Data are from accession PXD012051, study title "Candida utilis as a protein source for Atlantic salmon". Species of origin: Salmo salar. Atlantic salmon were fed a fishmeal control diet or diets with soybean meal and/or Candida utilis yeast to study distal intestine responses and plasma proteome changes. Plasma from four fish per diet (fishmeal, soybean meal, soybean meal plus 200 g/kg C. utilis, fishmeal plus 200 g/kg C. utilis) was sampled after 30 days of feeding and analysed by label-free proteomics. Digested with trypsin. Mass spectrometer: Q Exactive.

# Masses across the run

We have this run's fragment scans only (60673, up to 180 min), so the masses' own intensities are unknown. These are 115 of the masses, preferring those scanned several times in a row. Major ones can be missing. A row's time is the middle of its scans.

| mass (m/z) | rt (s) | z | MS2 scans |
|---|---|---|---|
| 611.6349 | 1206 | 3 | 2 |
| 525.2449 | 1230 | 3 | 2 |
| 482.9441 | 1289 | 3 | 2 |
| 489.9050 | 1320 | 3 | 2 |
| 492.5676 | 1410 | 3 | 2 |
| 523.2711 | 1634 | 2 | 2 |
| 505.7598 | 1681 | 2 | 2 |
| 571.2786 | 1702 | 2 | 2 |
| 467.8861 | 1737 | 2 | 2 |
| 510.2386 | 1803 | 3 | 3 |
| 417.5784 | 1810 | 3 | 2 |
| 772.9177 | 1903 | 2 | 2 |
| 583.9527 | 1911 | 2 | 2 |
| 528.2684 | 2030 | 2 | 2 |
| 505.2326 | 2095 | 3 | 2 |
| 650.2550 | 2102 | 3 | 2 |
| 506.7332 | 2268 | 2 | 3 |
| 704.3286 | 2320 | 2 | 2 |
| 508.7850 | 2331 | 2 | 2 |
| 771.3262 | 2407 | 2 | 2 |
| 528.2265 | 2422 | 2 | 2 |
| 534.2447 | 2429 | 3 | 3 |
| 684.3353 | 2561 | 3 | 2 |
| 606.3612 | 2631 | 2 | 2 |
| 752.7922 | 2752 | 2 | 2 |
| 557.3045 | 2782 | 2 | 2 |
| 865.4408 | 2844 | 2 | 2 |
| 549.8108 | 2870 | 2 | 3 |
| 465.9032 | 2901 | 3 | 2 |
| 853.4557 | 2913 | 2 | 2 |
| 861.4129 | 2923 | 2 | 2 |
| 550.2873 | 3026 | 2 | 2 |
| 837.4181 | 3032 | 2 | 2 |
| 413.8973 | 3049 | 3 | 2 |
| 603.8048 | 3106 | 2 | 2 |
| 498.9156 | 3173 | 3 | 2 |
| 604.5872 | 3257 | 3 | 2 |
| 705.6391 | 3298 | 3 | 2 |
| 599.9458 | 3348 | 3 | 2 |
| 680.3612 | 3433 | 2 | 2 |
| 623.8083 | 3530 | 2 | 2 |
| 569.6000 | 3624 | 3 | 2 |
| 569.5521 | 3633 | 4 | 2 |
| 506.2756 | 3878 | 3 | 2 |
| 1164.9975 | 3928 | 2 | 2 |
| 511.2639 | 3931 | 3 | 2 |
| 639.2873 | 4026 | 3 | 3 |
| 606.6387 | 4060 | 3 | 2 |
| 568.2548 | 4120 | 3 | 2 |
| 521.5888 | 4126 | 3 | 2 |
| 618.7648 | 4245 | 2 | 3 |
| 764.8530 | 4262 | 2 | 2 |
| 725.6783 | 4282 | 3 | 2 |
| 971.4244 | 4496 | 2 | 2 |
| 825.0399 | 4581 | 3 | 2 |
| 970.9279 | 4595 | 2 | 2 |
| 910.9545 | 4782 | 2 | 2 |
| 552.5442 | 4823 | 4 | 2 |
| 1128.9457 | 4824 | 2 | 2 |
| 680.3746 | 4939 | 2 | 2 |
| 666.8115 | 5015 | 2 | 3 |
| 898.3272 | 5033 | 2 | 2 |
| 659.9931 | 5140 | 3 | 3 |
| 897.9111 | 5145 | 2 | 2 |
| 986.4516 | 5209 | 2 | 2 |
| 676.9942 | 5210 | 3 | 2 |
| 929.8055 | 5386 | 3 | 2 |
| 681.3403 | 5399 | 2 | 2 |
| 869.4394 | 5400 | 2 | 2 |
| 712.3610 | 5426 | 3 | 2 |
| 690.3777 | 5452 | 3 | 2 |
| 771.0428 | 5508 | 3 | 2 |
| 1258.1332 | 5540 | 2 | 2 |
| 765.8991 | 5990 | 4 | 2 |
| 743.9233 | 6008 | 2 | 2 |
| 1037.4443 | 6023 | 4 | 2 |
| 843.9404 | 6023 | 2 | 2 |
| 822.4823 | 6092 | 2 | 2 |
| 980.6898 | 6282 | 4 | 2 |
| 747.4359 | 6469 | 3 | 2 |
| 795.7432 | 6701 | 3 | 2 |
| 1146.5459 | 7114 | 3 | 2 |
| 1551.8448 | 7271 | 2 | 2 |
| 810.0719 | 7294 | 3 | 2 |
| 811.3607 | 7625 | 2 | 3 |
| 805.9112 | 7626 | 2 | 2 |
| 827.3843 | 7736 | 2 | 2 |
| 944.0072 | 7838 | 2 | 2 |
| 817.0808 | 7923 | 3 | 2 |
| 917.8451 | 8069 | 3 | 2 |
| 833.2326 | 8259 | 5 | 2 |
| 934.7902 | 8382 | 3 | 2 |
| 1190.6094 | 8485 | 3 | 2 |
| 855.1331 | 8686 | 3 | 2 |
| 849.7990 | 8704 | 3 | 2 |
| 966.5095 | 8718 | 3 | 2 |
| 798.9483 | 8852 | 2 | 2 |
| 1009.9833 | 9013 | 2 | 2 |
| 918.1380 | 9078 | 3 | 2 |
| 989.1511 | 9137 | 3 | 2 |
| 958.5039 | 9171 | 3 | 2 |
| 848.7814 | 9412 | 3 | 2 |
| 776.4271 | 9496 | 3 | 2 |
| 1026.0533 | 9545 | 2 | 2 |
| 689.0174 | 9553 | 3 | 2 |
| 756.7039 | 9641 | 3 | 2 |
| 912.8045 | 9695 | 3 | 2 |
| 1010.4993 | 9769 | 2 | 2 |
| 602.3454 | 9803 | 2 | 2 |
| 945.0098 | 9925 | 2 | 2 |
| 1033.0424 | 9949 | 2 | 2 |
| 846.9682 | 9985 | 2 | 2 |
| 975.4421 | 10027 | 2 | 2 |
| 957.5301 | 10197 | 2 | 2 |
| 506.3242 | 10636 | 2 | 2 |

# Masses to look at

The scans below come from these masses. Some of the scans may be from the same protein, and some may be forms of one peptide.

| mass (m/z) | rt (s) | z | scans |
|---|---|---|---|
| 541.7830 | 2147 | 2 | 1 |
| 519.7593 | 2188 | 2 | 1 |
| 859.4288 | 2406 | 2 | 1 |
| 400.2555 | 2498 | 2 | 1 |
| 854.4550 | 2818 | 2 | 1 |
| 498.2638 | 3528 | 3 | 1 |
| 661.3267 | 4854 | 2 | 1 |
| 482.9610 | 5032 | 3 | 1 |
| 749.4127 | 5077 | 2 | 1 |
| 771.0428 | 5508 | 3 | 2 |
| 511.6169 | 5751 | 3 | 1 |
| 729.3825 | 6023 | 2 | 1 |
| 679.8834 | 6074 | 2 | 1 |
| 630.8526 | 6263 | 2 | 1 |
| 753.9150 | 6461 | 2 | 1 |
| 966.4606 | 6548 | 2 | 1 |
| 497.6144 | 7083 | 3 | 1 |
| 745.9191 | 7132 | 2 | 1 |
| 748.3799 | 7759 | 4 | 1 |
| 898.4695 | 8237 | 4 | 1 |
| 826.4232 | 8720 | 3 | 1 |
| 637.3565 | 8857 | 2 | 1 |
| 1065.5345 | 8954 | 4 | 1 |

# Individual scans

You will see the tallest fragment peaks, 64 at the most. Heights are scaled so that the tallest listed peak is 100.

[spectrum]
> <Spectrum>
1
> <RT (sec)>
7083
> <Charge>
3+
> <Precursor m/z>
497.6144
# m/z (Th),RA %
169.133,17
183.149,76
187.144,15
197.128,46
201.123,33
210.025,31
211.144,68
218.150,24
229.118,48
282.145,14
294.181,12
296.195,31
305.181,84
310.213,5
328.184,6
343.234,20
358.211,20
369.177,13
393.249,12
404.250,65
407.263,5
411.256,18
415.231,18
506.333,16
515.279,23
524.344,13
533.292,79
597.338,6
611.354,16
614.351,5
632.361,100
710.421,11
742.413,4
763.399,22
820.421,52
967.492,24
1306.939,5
Suggested sequence: LTVPLFGMVEVSAK
Estimated confidence: 99%
Marked peaks: 632.36 -> y6, 305.18 -> y3, 533.29 -> y5, 183.15 -> internal PL-CO, 211.14 -> internal PL, 404.25 -> y4, 820.42 -> y8, 229.12 -> internal VE, 197.13 -> b2-H2O, 201.12 -> y2-NH3, 296.20 -> b3-H2O, 967.49 -> y9, 218.15 -> y2, 515.28 -> y5-H2O, 763.40 -> y7, 358.21 -> internal PLF, 411.26 -> b4, 415.23 -> internal PLFG, 506.33 -> b5-H2O, 187.14 -> a2, 524.34 -> b5, 393.25 -> b4-H2O, 710.42 -> b7-H2O, 328.18 -> internal VEV, 310.21 -> internal VPL, 614.35 -> y6-H2O

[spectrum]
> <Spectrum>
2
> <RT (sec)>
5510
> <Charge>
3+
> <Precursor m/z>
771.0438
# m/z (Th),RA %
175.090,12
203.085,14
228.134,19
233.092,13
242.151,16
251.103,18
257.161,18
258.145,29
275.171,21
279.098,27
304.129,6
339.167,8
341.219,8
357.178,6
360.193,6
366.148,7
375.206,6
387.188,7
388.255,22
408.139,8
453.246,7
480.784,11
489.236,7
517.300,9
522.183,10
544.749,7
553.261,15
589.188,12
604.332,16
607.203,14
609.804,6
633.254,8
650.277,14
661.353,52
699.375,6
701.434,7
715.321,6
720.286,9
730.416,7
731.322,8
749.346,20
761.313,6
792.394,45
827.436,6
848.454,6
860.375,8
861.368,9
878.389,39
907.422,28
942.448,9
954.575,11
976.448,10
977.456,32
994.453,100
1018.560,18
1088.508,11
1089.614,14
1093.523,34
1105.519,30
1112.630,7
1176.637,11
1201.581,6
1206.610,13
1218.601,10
Suggested sequence: YDENKVEVQLVSDMGSEIQK
Estimated confidence: 99%
Marked peaks: 994.45 -> y9, 661.35 -> y6, 792.39 -> y7, 878.39 -> b7, 1093.52 -> y10, 977.46 -> b8, 1105.52 -> b9, 258.15 -> y2-NH3, 907.42 -> y8, 279.10 -> b2, 388.26 -> y3, 275.17 -> y2, 749.35 -> b6, 228.13 -> internal VQ, 251.10 -> a2, 257.16 -> y2-H2O, 242.15 -> internal QL, 604.33 -> y5, 553.26 -> b9 2+, 650.28 -> b5, 1206.61 -> y11, 522.18 -> b4, 1218.60 -> b10, 976.45 -> y9-H2O, 517.30 -> y4, 861.37 -> b7-NH3, 341.22 -> internal VQL, 408.14 -> b3, 633.25 -> b5-NH3, 339.17 -> internal EVQ-H2O, 860.38 -> b7-H2O, 387.19 -> internal GSEI, 489.24 -> b8 2+, 544.75 -> b9-NH3 2+, 1201.58 -> b10-NH3, 609.80 -> b10 2+, 357.18 -> internal EVQ

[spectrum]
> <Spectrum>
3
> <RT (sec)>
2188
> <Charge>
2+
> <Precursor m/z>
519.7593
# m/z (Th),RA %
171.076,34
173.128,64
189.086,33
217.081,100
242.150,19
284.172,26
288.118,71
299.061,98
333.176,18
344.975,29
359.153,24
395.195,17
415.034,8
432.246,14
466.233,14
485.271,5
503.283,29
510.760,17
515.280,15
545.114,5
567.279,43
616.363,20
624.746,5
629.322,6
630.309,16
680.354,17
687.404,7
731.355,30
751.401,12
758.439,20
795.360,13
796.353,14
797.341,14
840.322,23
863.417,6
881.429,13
Suggested sequence: TDAAITATM(+15.99)K
Estimated confidence: 99%
Marked peaks: 217.08 -> b2, 288.12 -> b3, 567.28 -> y5, 189.09 -> a2, 503.28 -> y5-CH4SO, 359.15 -> b4, 758.44 -> y8-CH4SO, 616.36 -> y6-CH4SO, 510.76 -> precursor-H2O 2+, 395.20 -> y3, 466.23 -> y4, 751.40 -> y7, 687.40 -> y7-CH4SO

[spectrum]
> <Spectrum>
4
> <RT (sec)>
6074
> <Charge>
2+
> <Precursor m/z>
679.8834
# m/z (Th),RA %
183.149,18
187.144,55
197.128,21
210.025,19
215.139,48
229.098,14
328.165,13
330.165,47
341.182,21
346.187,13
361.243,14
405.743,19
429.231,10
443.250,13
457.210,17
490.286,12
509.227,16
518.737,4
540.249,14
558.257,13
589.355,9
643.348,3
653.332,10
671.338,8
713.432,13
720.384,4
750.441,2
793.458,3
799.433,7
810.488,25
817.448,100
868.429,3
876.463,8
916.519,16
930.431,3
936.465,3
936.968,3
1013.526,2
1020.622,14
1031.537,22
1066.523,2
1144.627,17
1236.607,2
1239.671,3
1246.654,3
Suggested sequence: ITLDVPMVETLK
Estimated confidence: 99%
Marked peaks: 817.45 -> y7, 187.14 -> a2, 215.14 -> b2, 330.17 -> internal TLD, 1031.54 -> y9, 197.13 -> b2-H2O, 1144.63 -> y10, 457.21 -> internal PMVE, 916.52 -> y8, 361.24 -> y3, 229.10 -> internal PM, 443.25 -> b4, 558.26 -> internal PMVET, 490.29 -> y4, 429.23 -> internal TLDV, 589.36 -> y5, 671.34 -> internal PMVETL, 799.43 -> y7-H2O, 1013.53 -> y9-H2O

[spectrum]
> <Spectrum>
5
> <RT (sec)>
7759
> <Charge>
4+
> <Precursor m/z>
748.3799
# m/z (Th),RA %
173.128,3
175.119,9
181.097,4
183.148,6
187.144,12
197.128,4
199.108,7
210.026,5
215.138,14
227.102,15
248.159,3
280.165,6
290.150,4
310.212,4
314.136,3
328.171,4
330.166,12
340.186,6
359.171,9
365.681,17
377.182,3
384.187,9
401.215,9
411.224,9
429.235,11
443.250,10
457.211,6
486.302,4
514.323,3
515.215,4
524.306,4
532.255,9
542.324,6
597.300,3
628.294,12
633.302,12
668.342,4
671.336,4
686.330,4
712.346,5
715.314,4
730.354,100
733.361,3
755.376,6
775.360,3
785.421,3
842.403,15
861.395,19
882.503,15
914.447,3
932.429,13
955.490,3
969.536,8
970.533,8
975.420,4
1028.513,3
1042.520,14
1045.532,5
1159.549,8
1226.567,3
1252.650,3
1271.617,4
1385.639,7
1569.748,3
Suggested sequence: ITLDVPMVETLKDNM(+15.99)PELAMPTMPER with an M+3 precursor
Estimated confidence: 70%
Not ruled out: ITLDVPM(+15.99)VETLKDNMPELAMPTMPER with an M+3 precursor (15%)
Localization is not certain.
Marked peaks, assuming the first: 730.35 -> y6, 861.40 -> y7, 365.68 -> y6 2+, 227.10 -> internal PE, 215.14 -> b2, 932.43 -> y8, 187.14 -> a2, 330.17 -> internal TLD, 633.30 -> y5, 429.24 -> internal TLDV, 443.25 -> b4, 411.22 -> internal PELA, 532.26 -> y4, 401.22 -> y3, 175.12 -> y1, 384.19 -> y3-NH3, 199.11 -> internal PT, 542.32 -> b5, 340.19 -> internal PEL, 457.21 -> internal PMVE, 712.35 -> y6-H2O, 328.17 -> internal VPM, 524.31 -> b5-H2O, 197.13 -> b2-H2O, 1271.62 -> y11, 181.10 -> internal PT-H2O, 310.21 -> b3-H2O, 785.42 -> b14 2+, 514.32 -> a5, 1028.51 -> b18 2+

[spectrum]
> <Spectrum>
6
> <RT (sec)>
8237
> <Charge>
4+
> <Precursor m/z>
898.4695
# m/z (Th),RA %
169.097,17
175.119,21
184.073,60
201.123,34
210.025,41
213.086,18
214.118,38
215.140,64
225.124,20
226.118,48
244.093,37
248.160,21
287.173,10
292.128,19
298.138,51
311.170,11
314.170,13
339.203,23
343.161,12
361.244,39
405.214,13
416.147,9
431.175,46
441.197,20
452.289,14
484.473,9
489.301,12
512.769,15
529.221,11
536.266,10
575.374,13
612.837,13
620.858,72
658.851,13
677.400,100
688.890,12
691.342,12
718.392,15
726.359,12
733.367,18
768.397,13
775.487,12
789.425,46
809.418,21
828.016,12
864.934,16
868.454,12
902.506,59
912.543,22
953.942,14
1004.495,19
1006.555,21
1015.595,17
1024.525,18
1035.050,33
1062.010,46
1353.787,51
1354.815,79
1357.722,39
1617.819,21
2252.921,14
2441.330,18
Suggested sequence: VNEDGLALTNKLVAELYQMETENTHSLTLTLK with an M+2 precursor
Estimated confidence: 85%
Marked peaks: 1357.72 -> y12, 361.24 -> y3, 214.12 -> b2, 912.54 -> y8, 1617.82 -> y14, 809.42 -> y14 2+, 864.93 -> y15-NH3 2+, 575.37 -> y5, 775.49 -> y7, 343.16 -> b3

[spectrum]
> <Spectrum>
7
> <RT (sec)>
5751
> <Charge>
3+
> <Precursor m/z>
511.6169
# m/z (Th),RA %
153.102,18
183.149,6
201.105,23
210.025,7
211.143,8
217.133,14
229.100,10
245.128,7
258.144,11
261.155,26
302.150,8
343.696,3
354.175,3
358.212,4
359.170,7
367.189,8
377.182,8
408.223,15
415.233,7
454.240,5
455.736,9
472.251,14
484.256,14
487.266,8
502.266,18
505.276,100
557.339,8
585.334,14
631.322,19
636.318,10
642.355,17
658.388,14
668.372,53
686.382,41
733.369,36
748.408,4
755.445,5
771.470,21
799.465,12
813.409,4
Suggested sequence: DRVTITIPMPFGGK with an M+1 precursor
Estimated confidence: 99%
Marked peaks: 505.28 -> y5, 668.37 -> b6-H2O, 686.38 -> b6, 733.37 -> y7, 261.16 -> y3, 201.11 -> internal PM-CO, 771.47 -> a7, 408.22 -> y4, 472.25 -> b4, 585.33 -> b5, 217.13 -> internal PF-CO, 658.39 -> a6, 799.47 -> b7, 636.32 -> y6, 229.10 -> internal PM, 557.34 -> a5, 302.15 -> internal PFG, 367.19 -> y7 2+, 211.14 -> internal IP, 359.17 -> internal PFGG, 245.13 -> internal PF, 183.15 -> internal IP-CO, 454.24 -> b4-H2O, 343.70 -> b6 2+, 354.18 -> b3-NH3

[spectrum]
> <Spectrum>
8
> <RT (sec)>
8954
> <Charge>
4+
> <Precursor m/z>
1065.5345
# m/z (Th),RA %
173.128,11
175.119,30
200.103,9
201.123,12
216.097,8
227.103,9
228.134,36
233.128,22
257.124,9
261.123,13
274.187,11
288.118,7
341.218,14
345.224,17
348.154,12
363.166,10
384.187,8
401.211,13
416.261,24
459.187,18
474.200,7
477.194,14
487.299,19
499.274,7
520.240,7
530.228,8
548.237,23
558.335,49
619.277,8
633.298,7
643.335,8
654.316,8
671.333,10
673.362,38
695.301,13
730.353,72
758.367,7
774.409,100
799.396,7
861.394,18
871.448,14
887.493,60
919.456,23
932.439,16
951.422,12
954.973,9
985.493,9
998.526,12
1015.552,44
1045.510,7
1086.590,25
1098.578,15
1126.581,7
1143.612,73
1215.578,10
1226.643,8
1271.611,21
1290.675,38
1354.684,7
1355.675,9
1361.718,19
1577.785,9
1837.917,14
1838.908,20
Suggested sequence: SLEAVNIWMDKITLDVPMVETLKDNMPELAMPTMPER with an M+1 precursor
Estimated confidence: 85%
Not ruled out: SLEAVN(+0.98)IWMDKITLDVPMVETLKDNMPELAMPTMPER (5%)
Deamidation and a 13C precursor both add about 1 Da.
Marked peaks, assuming the first: 730.35 -> y6, 175.12 -> y1, 1271.61 -> y11, 861.39 -> y7, 932.44 -> y8, 201.12 -> b2, 173.13 -> a2, 1215.58 -> y21 2+, 384.19 -> y3-NH3, 1045.51 -> y9, 633.30 -> y5

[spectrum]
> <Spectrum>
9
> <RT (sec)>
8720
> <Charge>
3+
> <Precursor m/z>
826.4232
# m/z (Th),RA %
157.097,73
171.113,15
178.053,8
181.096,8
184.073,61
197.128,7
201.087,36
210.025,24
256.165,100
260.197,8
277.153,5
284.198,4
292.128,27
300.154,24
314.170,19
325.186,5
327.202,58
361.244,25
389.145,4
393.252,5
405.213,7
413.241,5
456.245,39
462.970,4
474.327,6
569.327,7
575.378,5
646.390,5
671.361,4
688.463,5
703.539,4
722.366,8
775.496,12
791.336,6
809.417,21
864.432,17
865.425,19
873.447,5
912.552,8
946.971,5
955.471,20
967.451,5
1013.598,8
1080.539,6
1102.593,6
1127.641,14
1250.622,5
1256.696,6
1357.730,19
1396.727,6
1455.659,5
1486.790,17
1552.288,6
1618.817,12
Suggested sequence: (+43.01)-LVAELYQMETENTHSLTLTLK
Estimated confidence: 90%
Marked peaks: 256.17 -> b2, 157.10 -> b1, 327.20 -> b3, 456.25 -> b4, 201.09 -> internal AE, 292.13 -> internal YQ, 361.24 -> y3, 300.15 -> internal VAE, 809.42 -> y14 2+, 1357.73 -> y12, 314.17 -> internal AEL, 864.43 -> y15-H2O 2+, 171.11 -> internal VA, 1127.64 -> y10, 775.50 -> y7, 260.20 -> y2, 1013.60 -> y9, 912.55 -> y8, 405.21 -> internal LYQ, 569.33 -> b5, 474.33 -> y4, 575.38 -> y5, 873.45 -> y15 2+, 688.46 -> y6, 413.24 -> internal VAEL, 277.15 -> internal LY

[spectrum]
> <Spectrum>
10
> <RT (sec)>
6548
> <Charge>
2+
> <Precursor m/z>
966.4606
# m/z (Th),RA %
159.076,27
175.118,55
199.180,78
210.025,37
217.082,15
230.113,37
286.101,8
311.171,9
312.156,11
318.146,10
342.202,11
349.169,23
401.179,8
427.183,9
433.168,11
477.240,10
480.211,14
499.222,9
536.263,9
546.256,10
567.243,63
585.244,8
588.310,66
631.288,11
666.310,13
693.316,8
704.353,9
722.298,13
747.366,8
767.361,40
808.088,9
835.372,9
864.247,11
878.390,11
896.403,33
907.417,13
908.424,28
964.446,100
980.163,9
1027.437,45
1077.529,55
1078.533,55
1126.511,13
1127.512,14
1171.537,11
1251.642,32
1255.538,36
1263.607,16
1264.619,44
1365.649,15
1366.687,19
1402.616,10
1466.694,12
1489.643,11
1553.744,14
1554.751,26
Suggested sequence: LIDTSFEVMETVSMSDK
Estimated confidence: 90%
Marked peaks: 199.18 -> a2, 567.24 -> y5, 1027.44 -> y9, 767.36 -> y7, 1255.54 -> y11, 896.40 -> y8, 349.17 -> y3, 1365.65 -> b12, 480.21 -> y4, 1127.51 -> y10 13C, 666.31 -> y6, 1126.51 -> y10, 878.39 -> y8-H2O, 342.20 -> b3, 1489.64 -> y13, 1402.62 -> y12, 318.15 -> internal VSM

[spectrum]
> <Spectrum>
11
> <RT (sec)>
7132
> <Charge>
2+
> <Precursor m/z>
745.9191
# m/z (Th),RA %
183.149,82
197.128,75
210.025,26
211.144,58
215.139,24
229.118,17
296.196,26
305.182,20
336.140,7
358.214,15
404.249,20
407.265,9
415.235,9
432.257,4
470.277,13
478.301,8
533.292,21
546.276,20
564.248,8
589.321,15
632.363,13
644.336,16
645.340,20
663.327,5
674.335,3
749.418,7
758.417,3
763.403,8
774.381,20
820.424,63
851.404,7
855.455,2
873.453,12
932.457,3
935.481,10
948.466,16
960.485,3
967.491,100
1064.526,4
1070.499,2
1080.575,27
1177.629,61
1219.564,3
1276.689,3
Same neutral mass as scan 1, in a different charge state. Recurring here: that scan's y3, y4, y5, y6, y7, y8 and y9.
Suggested sequence: LTVPLFGMVEVSAK
Estimated confidence: 99%
Marked peaks: 967.49 -> y9, 183.15 -> internal PL-CO, 197.13 -> b2-H2O, 820.42 -> y8, 1177.63 -> y11, 211.14 -> internal PL, 1080.58 -> y10, 296.20 -> b3-H2O, 215.14 -> b2, 533.29 -> y5, 546.28 -> internal PLFGM, 404.25 -> y4, 305.18 -> y3, 645.34 -> internal PLFGMV, 229.12 -> internal VE, 589.32 -> y11 2+, 358.21 -> internal PLF, 632.36 -> y6, 415.24 -> internal PLFG, 763.40 -> y7, 336.14 -> internal FGM, 1276.69 -> y12

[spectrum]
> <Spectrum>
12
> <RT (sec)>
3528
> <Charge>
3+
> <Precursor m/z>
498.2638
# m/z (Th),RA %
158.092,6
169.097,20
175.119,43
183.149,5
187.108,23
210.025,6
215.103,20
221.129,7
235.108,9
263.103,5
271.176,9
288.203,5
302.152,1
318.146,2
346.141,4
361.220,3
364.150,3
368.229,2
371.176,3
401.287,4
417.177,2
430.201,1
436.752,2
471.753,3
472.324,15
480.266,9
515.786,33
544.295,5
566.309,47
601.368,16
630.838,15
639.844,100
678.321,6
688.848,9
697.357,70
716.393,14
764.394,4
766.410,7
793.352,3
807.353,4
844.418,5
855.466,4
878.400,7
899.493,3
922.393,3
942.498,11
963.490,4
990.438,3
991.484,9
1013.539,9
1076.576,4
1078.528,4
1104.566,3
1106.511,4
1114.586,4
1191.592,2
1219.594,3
Suggested sequence: VDFTASRDEAIIR
Estimated confidence: 99%
Marked peaks: 639.84 -> y11 2+, 697.36 -> y12 2+, 566.31 -> y10 2+, 175.12 -> y1, 515.79 -> y9 2+, 187.11 -> a2, 215.10 -> b2, 601.37 -> y5, 630.84 -> y11-H2O 2+, 472.32 -> y4, 716.39 -> y6, 942.50 -> y8-NH3, 271.18 -> y2-NH3, 480.27 -> y8 2+, 688.85 -> y12-NH3 2+, 235.11 -> internal DF-CO, 1013.54 -> y9-NH3, 158.09 -> y1-NH3, 288.20 -> y2, 263.10 -> internal DF, 401.29 -> y3, 1114.59 -> y10-NH3, 346.14 -> internal DFT-H2O, 855.47 -> y7-NH3, 471.75 -> y8-NH3 2+, 364.15 -> internal DFT, 436.75 -> y7 2+, 430.20 -> internal ASRD

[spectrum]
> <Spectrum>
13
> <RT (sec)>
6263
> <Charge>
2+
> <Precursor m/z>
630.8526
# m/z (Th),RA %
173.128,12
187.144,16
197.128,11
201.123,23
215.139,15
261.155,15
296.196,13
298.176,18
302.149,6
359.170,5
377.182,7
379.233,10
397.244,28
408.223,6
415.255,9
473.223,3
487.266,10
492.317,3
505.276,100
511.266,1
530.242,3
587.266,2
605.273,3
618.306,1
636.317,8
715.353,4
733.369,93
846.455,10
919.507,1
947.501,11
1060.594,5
Suggested sequence: VTITIPMPFGGK
Estimated confidence: 99%
Marked peaks: 505.28 -> y5, 733.37 -> y7, 397.24 -> b4-H2O, 201.12 -> b2, 187.14 -> internal TI-CO, 261.16 -> y3, 215.14 -> internal TI, 296.20 -> b3-H2O, 173.13 -> a2, 947.50 -> y9, 197.13 -> internal TI-H2O, 846.46 -> y8, 415.26 -> b4, 636.32 -> y6, 408.22 -> y4, 302.15 -> internal PFG, 1060.59 -> y10, 359.17 -> internal PFGG, 473.22 -> internal PMPF, 530.24 -> internal PMPFG, 587.27 -> internal PMPFGG

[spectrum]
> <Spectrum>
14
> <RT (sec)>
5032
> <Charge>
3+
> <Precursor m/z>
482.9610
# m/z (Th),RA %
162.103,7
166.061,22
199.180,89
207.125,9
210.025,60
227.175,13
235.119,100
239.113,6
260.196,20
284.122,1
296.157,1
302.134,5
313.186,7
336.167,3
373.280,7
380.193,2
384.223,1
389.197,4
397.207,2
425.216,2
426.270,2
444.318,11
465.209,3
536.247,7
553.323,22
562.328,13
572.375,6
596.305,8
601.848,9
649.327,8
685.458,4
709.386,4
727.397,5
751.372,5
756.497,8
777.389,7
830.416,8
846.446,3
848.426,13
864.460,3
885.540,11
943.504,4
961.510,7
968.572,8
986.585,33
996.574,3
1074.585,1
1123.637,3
Suggested sequence: LIPHTEALQALLK
Estimated confidence: 99%
Marked peaks: 235.12 -> internal PH, 199.18 -> a2, 986.59 -> y9, 553.32 -> y10-H2O 2+, 260.20 -> y2, 562.33 -> b5, 227.18 -> b2, 885.54 -> y8, 444.32 -> y4, 601.85 -> y11-H2O 2+, 207.13 -> internal PH-CO, 649.33 -> internal PHTEAL, 968.57 -> y9-H2O, 756.50 -> y7, 373.28 -> y3, 313.19 -> internal ALQ, 536.25 -> internal PHTEA, 572.38 -> y5, 239.11 -> internal HT, 302.13 -> internal TEA, 685.46 -> y6, 465.21 -> internal PHTE, 336.17 -> internal PHT, 1123.64 -> y10, 426.27 -> internal LQAL, 384.22 -> internal ALQA, 284.12 -> internal TEA-H2O, 1074.59 -> b10

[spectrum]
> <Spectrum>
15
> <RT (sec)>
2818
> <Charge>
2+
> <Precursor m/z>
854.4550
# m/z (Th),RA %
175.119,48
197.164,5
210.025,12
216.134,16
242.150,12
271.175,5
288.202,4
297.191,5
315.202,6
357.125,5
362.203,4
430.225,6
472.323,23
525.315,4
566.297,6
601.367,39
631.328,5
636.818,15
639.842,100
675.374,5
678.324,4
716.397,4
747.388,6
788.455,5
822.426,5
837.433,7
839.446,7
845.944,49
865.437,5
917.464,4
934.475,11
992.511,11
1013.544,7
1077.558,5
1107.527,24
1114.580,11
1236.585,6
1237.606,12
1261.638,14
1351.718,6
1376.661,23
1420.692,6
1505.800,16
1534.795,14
Against scan 12, this peptide measures about 215.13 Da heavier. Recurring here: that scan's y1, y2, y4, y5, y6 and y11 2+. Moved by the same mass: that scan's b2 to 430.23 (b4 here).
Suggested sequence: SKVDFTASRDEAIIR
Estimated confidence: 99%
Marked peaks: 639.84 -> y11 2+, 845.94 -> precursor-NH3 2+, 175.12 -> y1, 601.37 -> y5, 1107.53 -> b10, 472.32 -> y4, 1376.66 -> y12-NH3, 216.13 -> b2, 1261.64 -> y11-NH3, 1114.58 -> y10-NH3, 992.51 -> b9, 1013.54 -> y9-NH3, 315.20 -> b3, 1236.59 -> b11, 430.23 -> b4, 1420.69 -> b13, 297.19 -> b3-H2O, 631.33 -> y11-NH3 2+, 271.18 -> y2-NH3, 288.20 -> y2, 716.40 -> y6

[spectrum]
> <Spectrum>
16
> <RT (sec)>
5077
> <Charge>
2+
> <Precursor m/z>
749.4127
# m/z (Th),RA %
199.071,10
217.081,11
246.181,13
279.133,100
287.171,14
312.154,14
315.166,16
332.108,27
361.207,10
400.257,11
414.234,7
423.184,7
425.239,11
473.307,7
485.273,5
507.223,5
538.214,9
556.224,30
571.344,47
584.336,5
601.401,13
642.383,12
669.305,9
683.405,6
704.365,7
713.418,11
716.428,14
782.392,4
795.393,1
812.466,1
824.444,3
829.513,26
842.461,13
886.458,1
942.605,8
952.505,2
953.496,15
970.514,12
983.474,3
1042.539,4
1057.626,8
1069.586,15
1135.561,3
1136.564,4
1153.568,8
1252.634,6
Suggested sequence: (-17.03)-QLSEDILDKQVVK
Estimated confidence: 99%
Marked peaks: 556.22 -> b5, 332.11 -> internal SED, 829.51 -> y7, 312.15 -> b3, 716.43 -> y6, 601.40 -> y5, 246.18 -> y2, 538.21 -> b5-H2O, 669.31 -> b6, 1057.63 -> y9, 1153.57 -> b10, 942.61 -> y8, 423.18 -> b4-H2O, 473.31 -> y4, 1252.63 -> b11, 485.27 -> internal LDKQ, 782.39 -> b7, 1136.56 -> b10-H2O 13C, 1135.56 -> b10-H2O

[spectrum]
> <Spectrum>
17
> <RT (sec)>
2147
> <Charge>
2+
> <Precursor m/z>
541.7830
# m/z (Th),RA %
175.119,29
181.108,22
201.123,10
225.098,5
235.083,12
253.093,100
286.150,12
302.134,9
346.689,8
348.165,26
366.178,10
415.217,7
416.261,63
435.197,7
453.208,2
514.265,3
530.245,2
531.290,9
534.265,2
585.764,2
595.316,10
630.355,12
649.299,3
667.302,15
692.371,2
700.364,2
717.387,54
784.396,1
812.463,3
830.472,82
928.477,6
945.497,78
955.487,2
Suggested sequence: HDISVDIQR
Estimated confidence: 99%
Marked peaks: 253.09 -> b2, 830.47 -> y7, 945.50 -> y8, 416.26 -> y3, 717.39 -> y6, 175.12 -> y1, 348.17 -> b3-H2O, 667.30 -> b6, 235.08 -> b2-H2O, 286.15 -> y2-NH3, 630.36 -> y5, 366.18 -> b3, 201.12 -> internal IS, 302.13 -> internal SVD, 531.29 -> y4, 435.20 -> b4-H2O, 415.22 -> internal DISV, 928.48 -> y8-NH3, 225.10 -> a2, 514.27 -> y4-NH3, 812.46 -> y7-H2O, 649.30 -> b6-H2O, 700.36 -> y6-NH3, 534.27 -> b5-H2O, 453.21 -> b4

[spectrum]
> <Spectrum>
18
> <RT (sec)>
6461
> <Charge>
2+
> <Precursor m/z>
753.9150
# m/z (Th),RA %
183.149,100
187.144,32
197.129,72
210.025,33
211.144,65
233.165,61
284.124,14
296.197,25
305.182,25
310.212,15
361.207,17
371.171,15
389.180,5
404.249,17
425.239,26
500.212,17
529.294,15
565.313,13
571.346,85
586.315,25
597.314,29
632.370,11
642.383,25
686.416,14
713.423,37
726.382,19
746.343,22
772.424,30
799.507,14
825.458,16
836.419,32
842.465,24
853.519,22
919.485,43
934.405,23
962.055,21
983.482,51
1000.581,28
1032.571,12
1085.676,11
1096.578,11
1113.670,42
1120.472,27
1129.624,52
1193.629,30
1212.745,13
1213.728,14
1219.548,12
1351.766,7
Relative to scan 11, the neutral mass is about 15.99 Da heavier. The peaks in common include scan 11's y3, y4 and y6. Shifted by that mass, divided by the ion's charge: scan 11's y8 to 836.42, y9 to 983.48, y10 to 1096.58, y11 to 1193.63, y11 2+ to 597.31.
Suggested sequence: LTVPLFGM(+15.99)VEVSAK
Estimated confidence: 99%
Marked peaks: 197.13 -> b2-H2O, 1129.62 -> y11-CH4SO, 983.48 -> y9, 919.49 -> y9-CH4SO, 836.42 -> y8, 187.14 -> a2, 1193.63 -> y11, 772.42 -> y8-CH4SO, 597.31 -> y11 2+, 305.18 -> y3, 296.20 -> b3-H2O, 404.25 -> y4, 310.21 -> internal VPL, 565.31 -> y11-CH4SO 2+, 1032.57 -> y10-CH4SO, 632.37 -> y6, 1096.58 -> y10

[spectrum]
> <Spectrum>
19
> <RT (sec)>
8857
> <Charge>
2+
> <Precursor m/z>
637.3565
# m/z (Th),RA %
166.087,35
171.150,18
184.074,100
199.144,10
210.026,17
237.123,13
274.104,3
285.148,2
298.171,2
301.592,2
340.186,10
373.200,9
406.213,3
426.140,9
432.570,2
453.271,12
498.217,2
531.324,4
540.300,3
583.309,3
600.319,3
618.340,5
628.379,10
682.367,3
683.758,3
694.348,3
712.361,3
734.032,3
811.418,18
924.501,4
Suggested sequence: VVADSPIELLAF
Estimated confidence: 99%
Marked peaks: 166.09 -> y1, 811.42 -> b8, 171.15 -> a2, 237.12 -> y2, 453.27 -> internal PIEL, 340.19 -> internal PIE, 199.14 -> b2, 924.50 -> b9, 274.10 -> internal ADS

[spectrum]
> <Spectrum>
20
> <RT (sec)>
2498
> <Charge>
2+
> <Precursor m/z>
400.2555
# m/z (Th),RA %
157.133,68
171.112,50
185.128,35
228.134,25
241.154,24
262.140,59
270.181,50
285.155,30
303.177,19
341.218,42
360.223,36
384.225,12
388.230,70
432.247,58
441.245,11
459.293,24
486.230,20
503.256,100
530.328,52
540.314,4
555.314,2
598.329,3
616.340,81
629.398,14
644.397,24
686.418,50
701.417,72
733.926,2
Suggested sequence: LGVAVNVK
Estimated confidence: 99%
Marked peaks: 530.33 -> y5, 686.42 -> y7, 171.11 -> b2, 270.18 -> b3, 341.22 -> b4, 360.22 -> y3, 285.16 -> internal AVN, 228.13 -> internal GVA, 459.29 -> y4, 629.40 -> y6, 384.23 -> internal VAVN

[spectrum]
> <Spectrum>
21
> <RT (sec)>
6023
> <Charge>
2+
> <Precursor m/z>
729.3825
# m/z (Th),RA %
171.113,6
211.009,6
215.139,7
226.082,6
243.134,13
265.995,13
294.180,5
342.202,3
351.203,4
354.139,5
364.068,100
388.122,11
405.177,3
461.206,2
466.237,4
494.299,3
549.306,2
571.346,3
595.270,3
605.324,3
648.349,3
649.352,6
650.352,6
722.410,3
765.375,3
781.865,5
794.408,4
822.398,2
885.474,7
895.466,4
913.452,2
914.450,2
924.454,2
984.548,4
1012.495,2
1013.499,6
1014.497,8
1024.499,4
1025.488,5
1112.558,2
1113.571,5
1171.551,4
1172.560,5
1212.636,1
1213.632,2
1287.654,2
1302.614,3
Suggested sequence: VASSEVYLN(+0.98)SIFK
Estimated confidence: 85%
Marked peaks: 885.47 -> y7, 171.11 -> b2, 1113.57 -> y9, 294.18 -> y2, 984.55 -> y8, 494.30 -> y4, 722.41 -> y6, 1287.65 -> y11

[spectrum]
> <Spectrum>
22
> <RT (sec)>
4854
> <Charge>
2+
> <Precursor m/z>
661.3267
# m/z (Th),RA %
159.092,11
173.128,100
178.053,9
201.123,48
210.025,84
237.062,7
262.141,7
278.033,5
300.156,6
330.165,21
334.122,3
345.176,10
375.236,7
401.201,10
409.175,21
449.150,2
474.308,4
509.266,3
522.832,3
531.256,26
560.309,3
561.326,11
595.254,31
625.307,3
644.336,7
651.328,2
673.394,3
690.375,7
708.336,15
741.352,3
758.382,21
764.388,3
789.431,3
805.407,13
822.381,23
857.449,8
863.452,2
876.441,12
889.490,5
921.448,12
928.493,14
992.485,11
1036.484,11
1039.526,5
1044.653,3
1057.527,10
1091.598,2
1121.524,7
Suggested sequence: SLEAVNIWM(+15.99)DK
Estimated confidence: 99%
Marked peaks: 173.13 -> a2, 201.12 -> b2, 595.25 -> y4, 531.26 -> y4-CH4SO, 822.38 -> y6, 758.38 -> y6-CH4SO, 330.17 -> b3, 409.18 -> y3, 708.34 -> y5, 928.49 -> y8-CH4SO, 921.45 -> y7, 159.09 -> imm W, 992.49 -> y8, 345.18 -> y3-CH4SO, 401.20 -> b4, 1057.53 -> y9-CH4SO, 857.45 -> y7-CH4SO, 1121.52 -> y9, 644.34 -> y5-CH4SO, 262.14 -> y2, 300.16 -> internal EAV, 334.12 -> internal WM(+15.99), 449.15 -> internal WM(+15.99)D

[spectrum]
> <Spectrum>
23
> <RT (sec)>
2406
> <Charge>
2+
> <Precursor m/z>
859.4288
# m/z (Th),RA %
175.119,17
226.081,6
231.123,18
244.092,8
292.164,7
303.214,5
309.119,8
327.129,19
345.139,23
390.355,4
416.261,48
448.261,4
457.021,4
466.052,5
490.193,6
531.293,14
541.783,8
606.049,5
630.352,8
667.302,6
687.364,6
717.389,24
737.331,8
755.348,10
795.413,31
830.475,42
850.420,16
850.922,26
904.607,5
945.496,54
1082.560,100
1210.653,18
Relative to scan 17, the neutral mass is about 635.29 Da heavier. The peaks in common include that scan's y1, y3, y4, y5, y6, y7 and y8.
Suggested sequence: ENTYKHDISVDIQR
Estimated confidence: 99%
Marked peaks: 1082.56 -> y9, 945.50 -> y8, 416.26 -> y3, 830.48 -> y7, 850.92 -> precursor-NH3 2+, 717.39 -> y6, 345.14 -> b3, 327.13 -> b3-H2O, 1210.65 -> y10, 175.12 -> y1, 850.42 -> precursor-H2O 2+, 531.29 -> y4, 755.35 -> b6-H2O, 244.09 -> b2, 541.78 -> y9 2+, 630.35 -> y5, 292.16 -> internal YK, 490.19 -> b4-H2O, 226.08 -> b2-H2O, 687.36 -> y11 2+

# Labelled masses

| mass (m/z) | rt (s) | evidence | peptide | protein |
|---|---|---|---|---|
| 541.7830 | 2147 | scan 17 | HDISVDIQR | Apolipoprotein B-100 (A0A1S3M854) |
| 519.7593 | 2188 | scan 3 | TDAAITATM(+15.99)K | Apolipoprotein B-100 (A0A1S3M854) |
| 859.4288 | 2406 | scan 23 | ENTYKHDISVDIQR | Apolipoprotein B-100 (A0A1S3M854) |
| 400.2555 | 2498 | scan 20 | LGVAVNVK | Apolipoprotein B-100 (A0A1S3M854) |
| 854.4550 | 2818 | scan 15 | SKVDFTASRDEAIIR | Apolipoprotein B-100 (A0A1S3M854) |
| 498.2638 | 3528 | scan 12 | VDFTASRDEAIIR | Apolipoprotein B-100 (A0A1S3M854) |
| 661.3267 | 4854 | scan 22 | SLEAVNIWM(+15.99)DK | Apolipoprotein B-100 (A0A1S3M854) |
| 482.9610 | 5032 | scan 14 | LIPHTEALQALLK | Apolipoprotein B-100 (A0A1S3M854) |
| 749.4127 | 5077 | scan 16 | (-17.03)-QLSEDILDKQVVK | Apolipoprotein B-100 (A0A1S3M854) |
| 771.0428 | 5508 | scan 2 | YDENKVEVQLVSDMGSEIQK | Apolipoprotein B-100 (A0A1S3M854) |
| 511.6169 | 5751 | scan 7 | DRVTITIPMPFGGK with an M+1 precursor | Apolipoprotein B-100 (A0A1S3M854) |
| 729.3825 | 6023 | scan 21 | VASSEVYLN(+0.98)SIFK | Apolipoprotein B-100 (A0A1S3M854) |
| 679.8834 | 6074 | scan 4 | ITLDVPMVETLK | Apolipoprotein B-100 (A0A1S3M854) |
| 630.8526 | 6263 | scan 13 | VTITIPMPFGGK | Apolipoprotein B-100 (A0A1S3M854) |
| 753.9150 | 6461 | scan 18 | LTVPLFGM(+15.99)VEVSAK | Apolipoprotein B-100 (A0A1S3M854) |
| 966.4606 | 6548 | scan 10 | LIDTSFEVMETVSMSDK | Apolipoprotein B-100 (A0A1S3M854) |
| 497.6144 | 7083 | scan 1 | LTVPLFGMVEVSAK | Apolipoprotein B-100 (A0A1S3M854) |
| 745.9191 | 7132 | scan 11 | LTVPLFGMVEVSAK | Apolipoprotein B-100 (A0A1S3M854) |
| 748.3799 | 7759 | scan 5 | ITLDVPMVETLKDNM(+15.99)PELAMPTMPER with an M+3 precursor (site uncertain) | Apolipoprotein B-100 (A0A1S3M854) |
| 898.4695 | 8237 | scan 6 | VNEDGLALTNKLVAELYQMETENTHSLTLTLK with an M+2 precursor | Apolipoprotein B-100 (A0A1S3M854) |
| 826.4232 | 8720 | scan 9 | (+43.01)-LVAELYQMETENTHSLTLTLK | Apolipoprotein B-100 (A0A1S3M854) |
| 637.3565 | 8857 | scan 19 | VVADSPIELLAF | Apolipoprotein B-100 (A0A1S3M854) |
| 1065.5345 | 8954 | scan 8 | SLEAVNIWMDKITLDVPMVETLKDNMPELAMPTMPER with an M+1 precursor | Apolipoprotein B-100 (A0A1S3M854) |

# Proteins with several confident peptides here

- Scans 1, 2, 3, 4, 5, 6, 7, 8, 9, 10, 11, 12, 13, 14, 15, 16, 17, 18, 19, 20, 21, 22 and 23: 21 peptides of Apolipoprotein B-100 (LOC106571178, A0A1S3M854). These scans cover residues 1125-1134, 1162-1207, 1219-1255, 1271-1284, 1327-1340, 1370-1381, 1409-1425, 1566-1580, 1684-1696, 1712-1743 and 1758-1779 of its 3313 residues.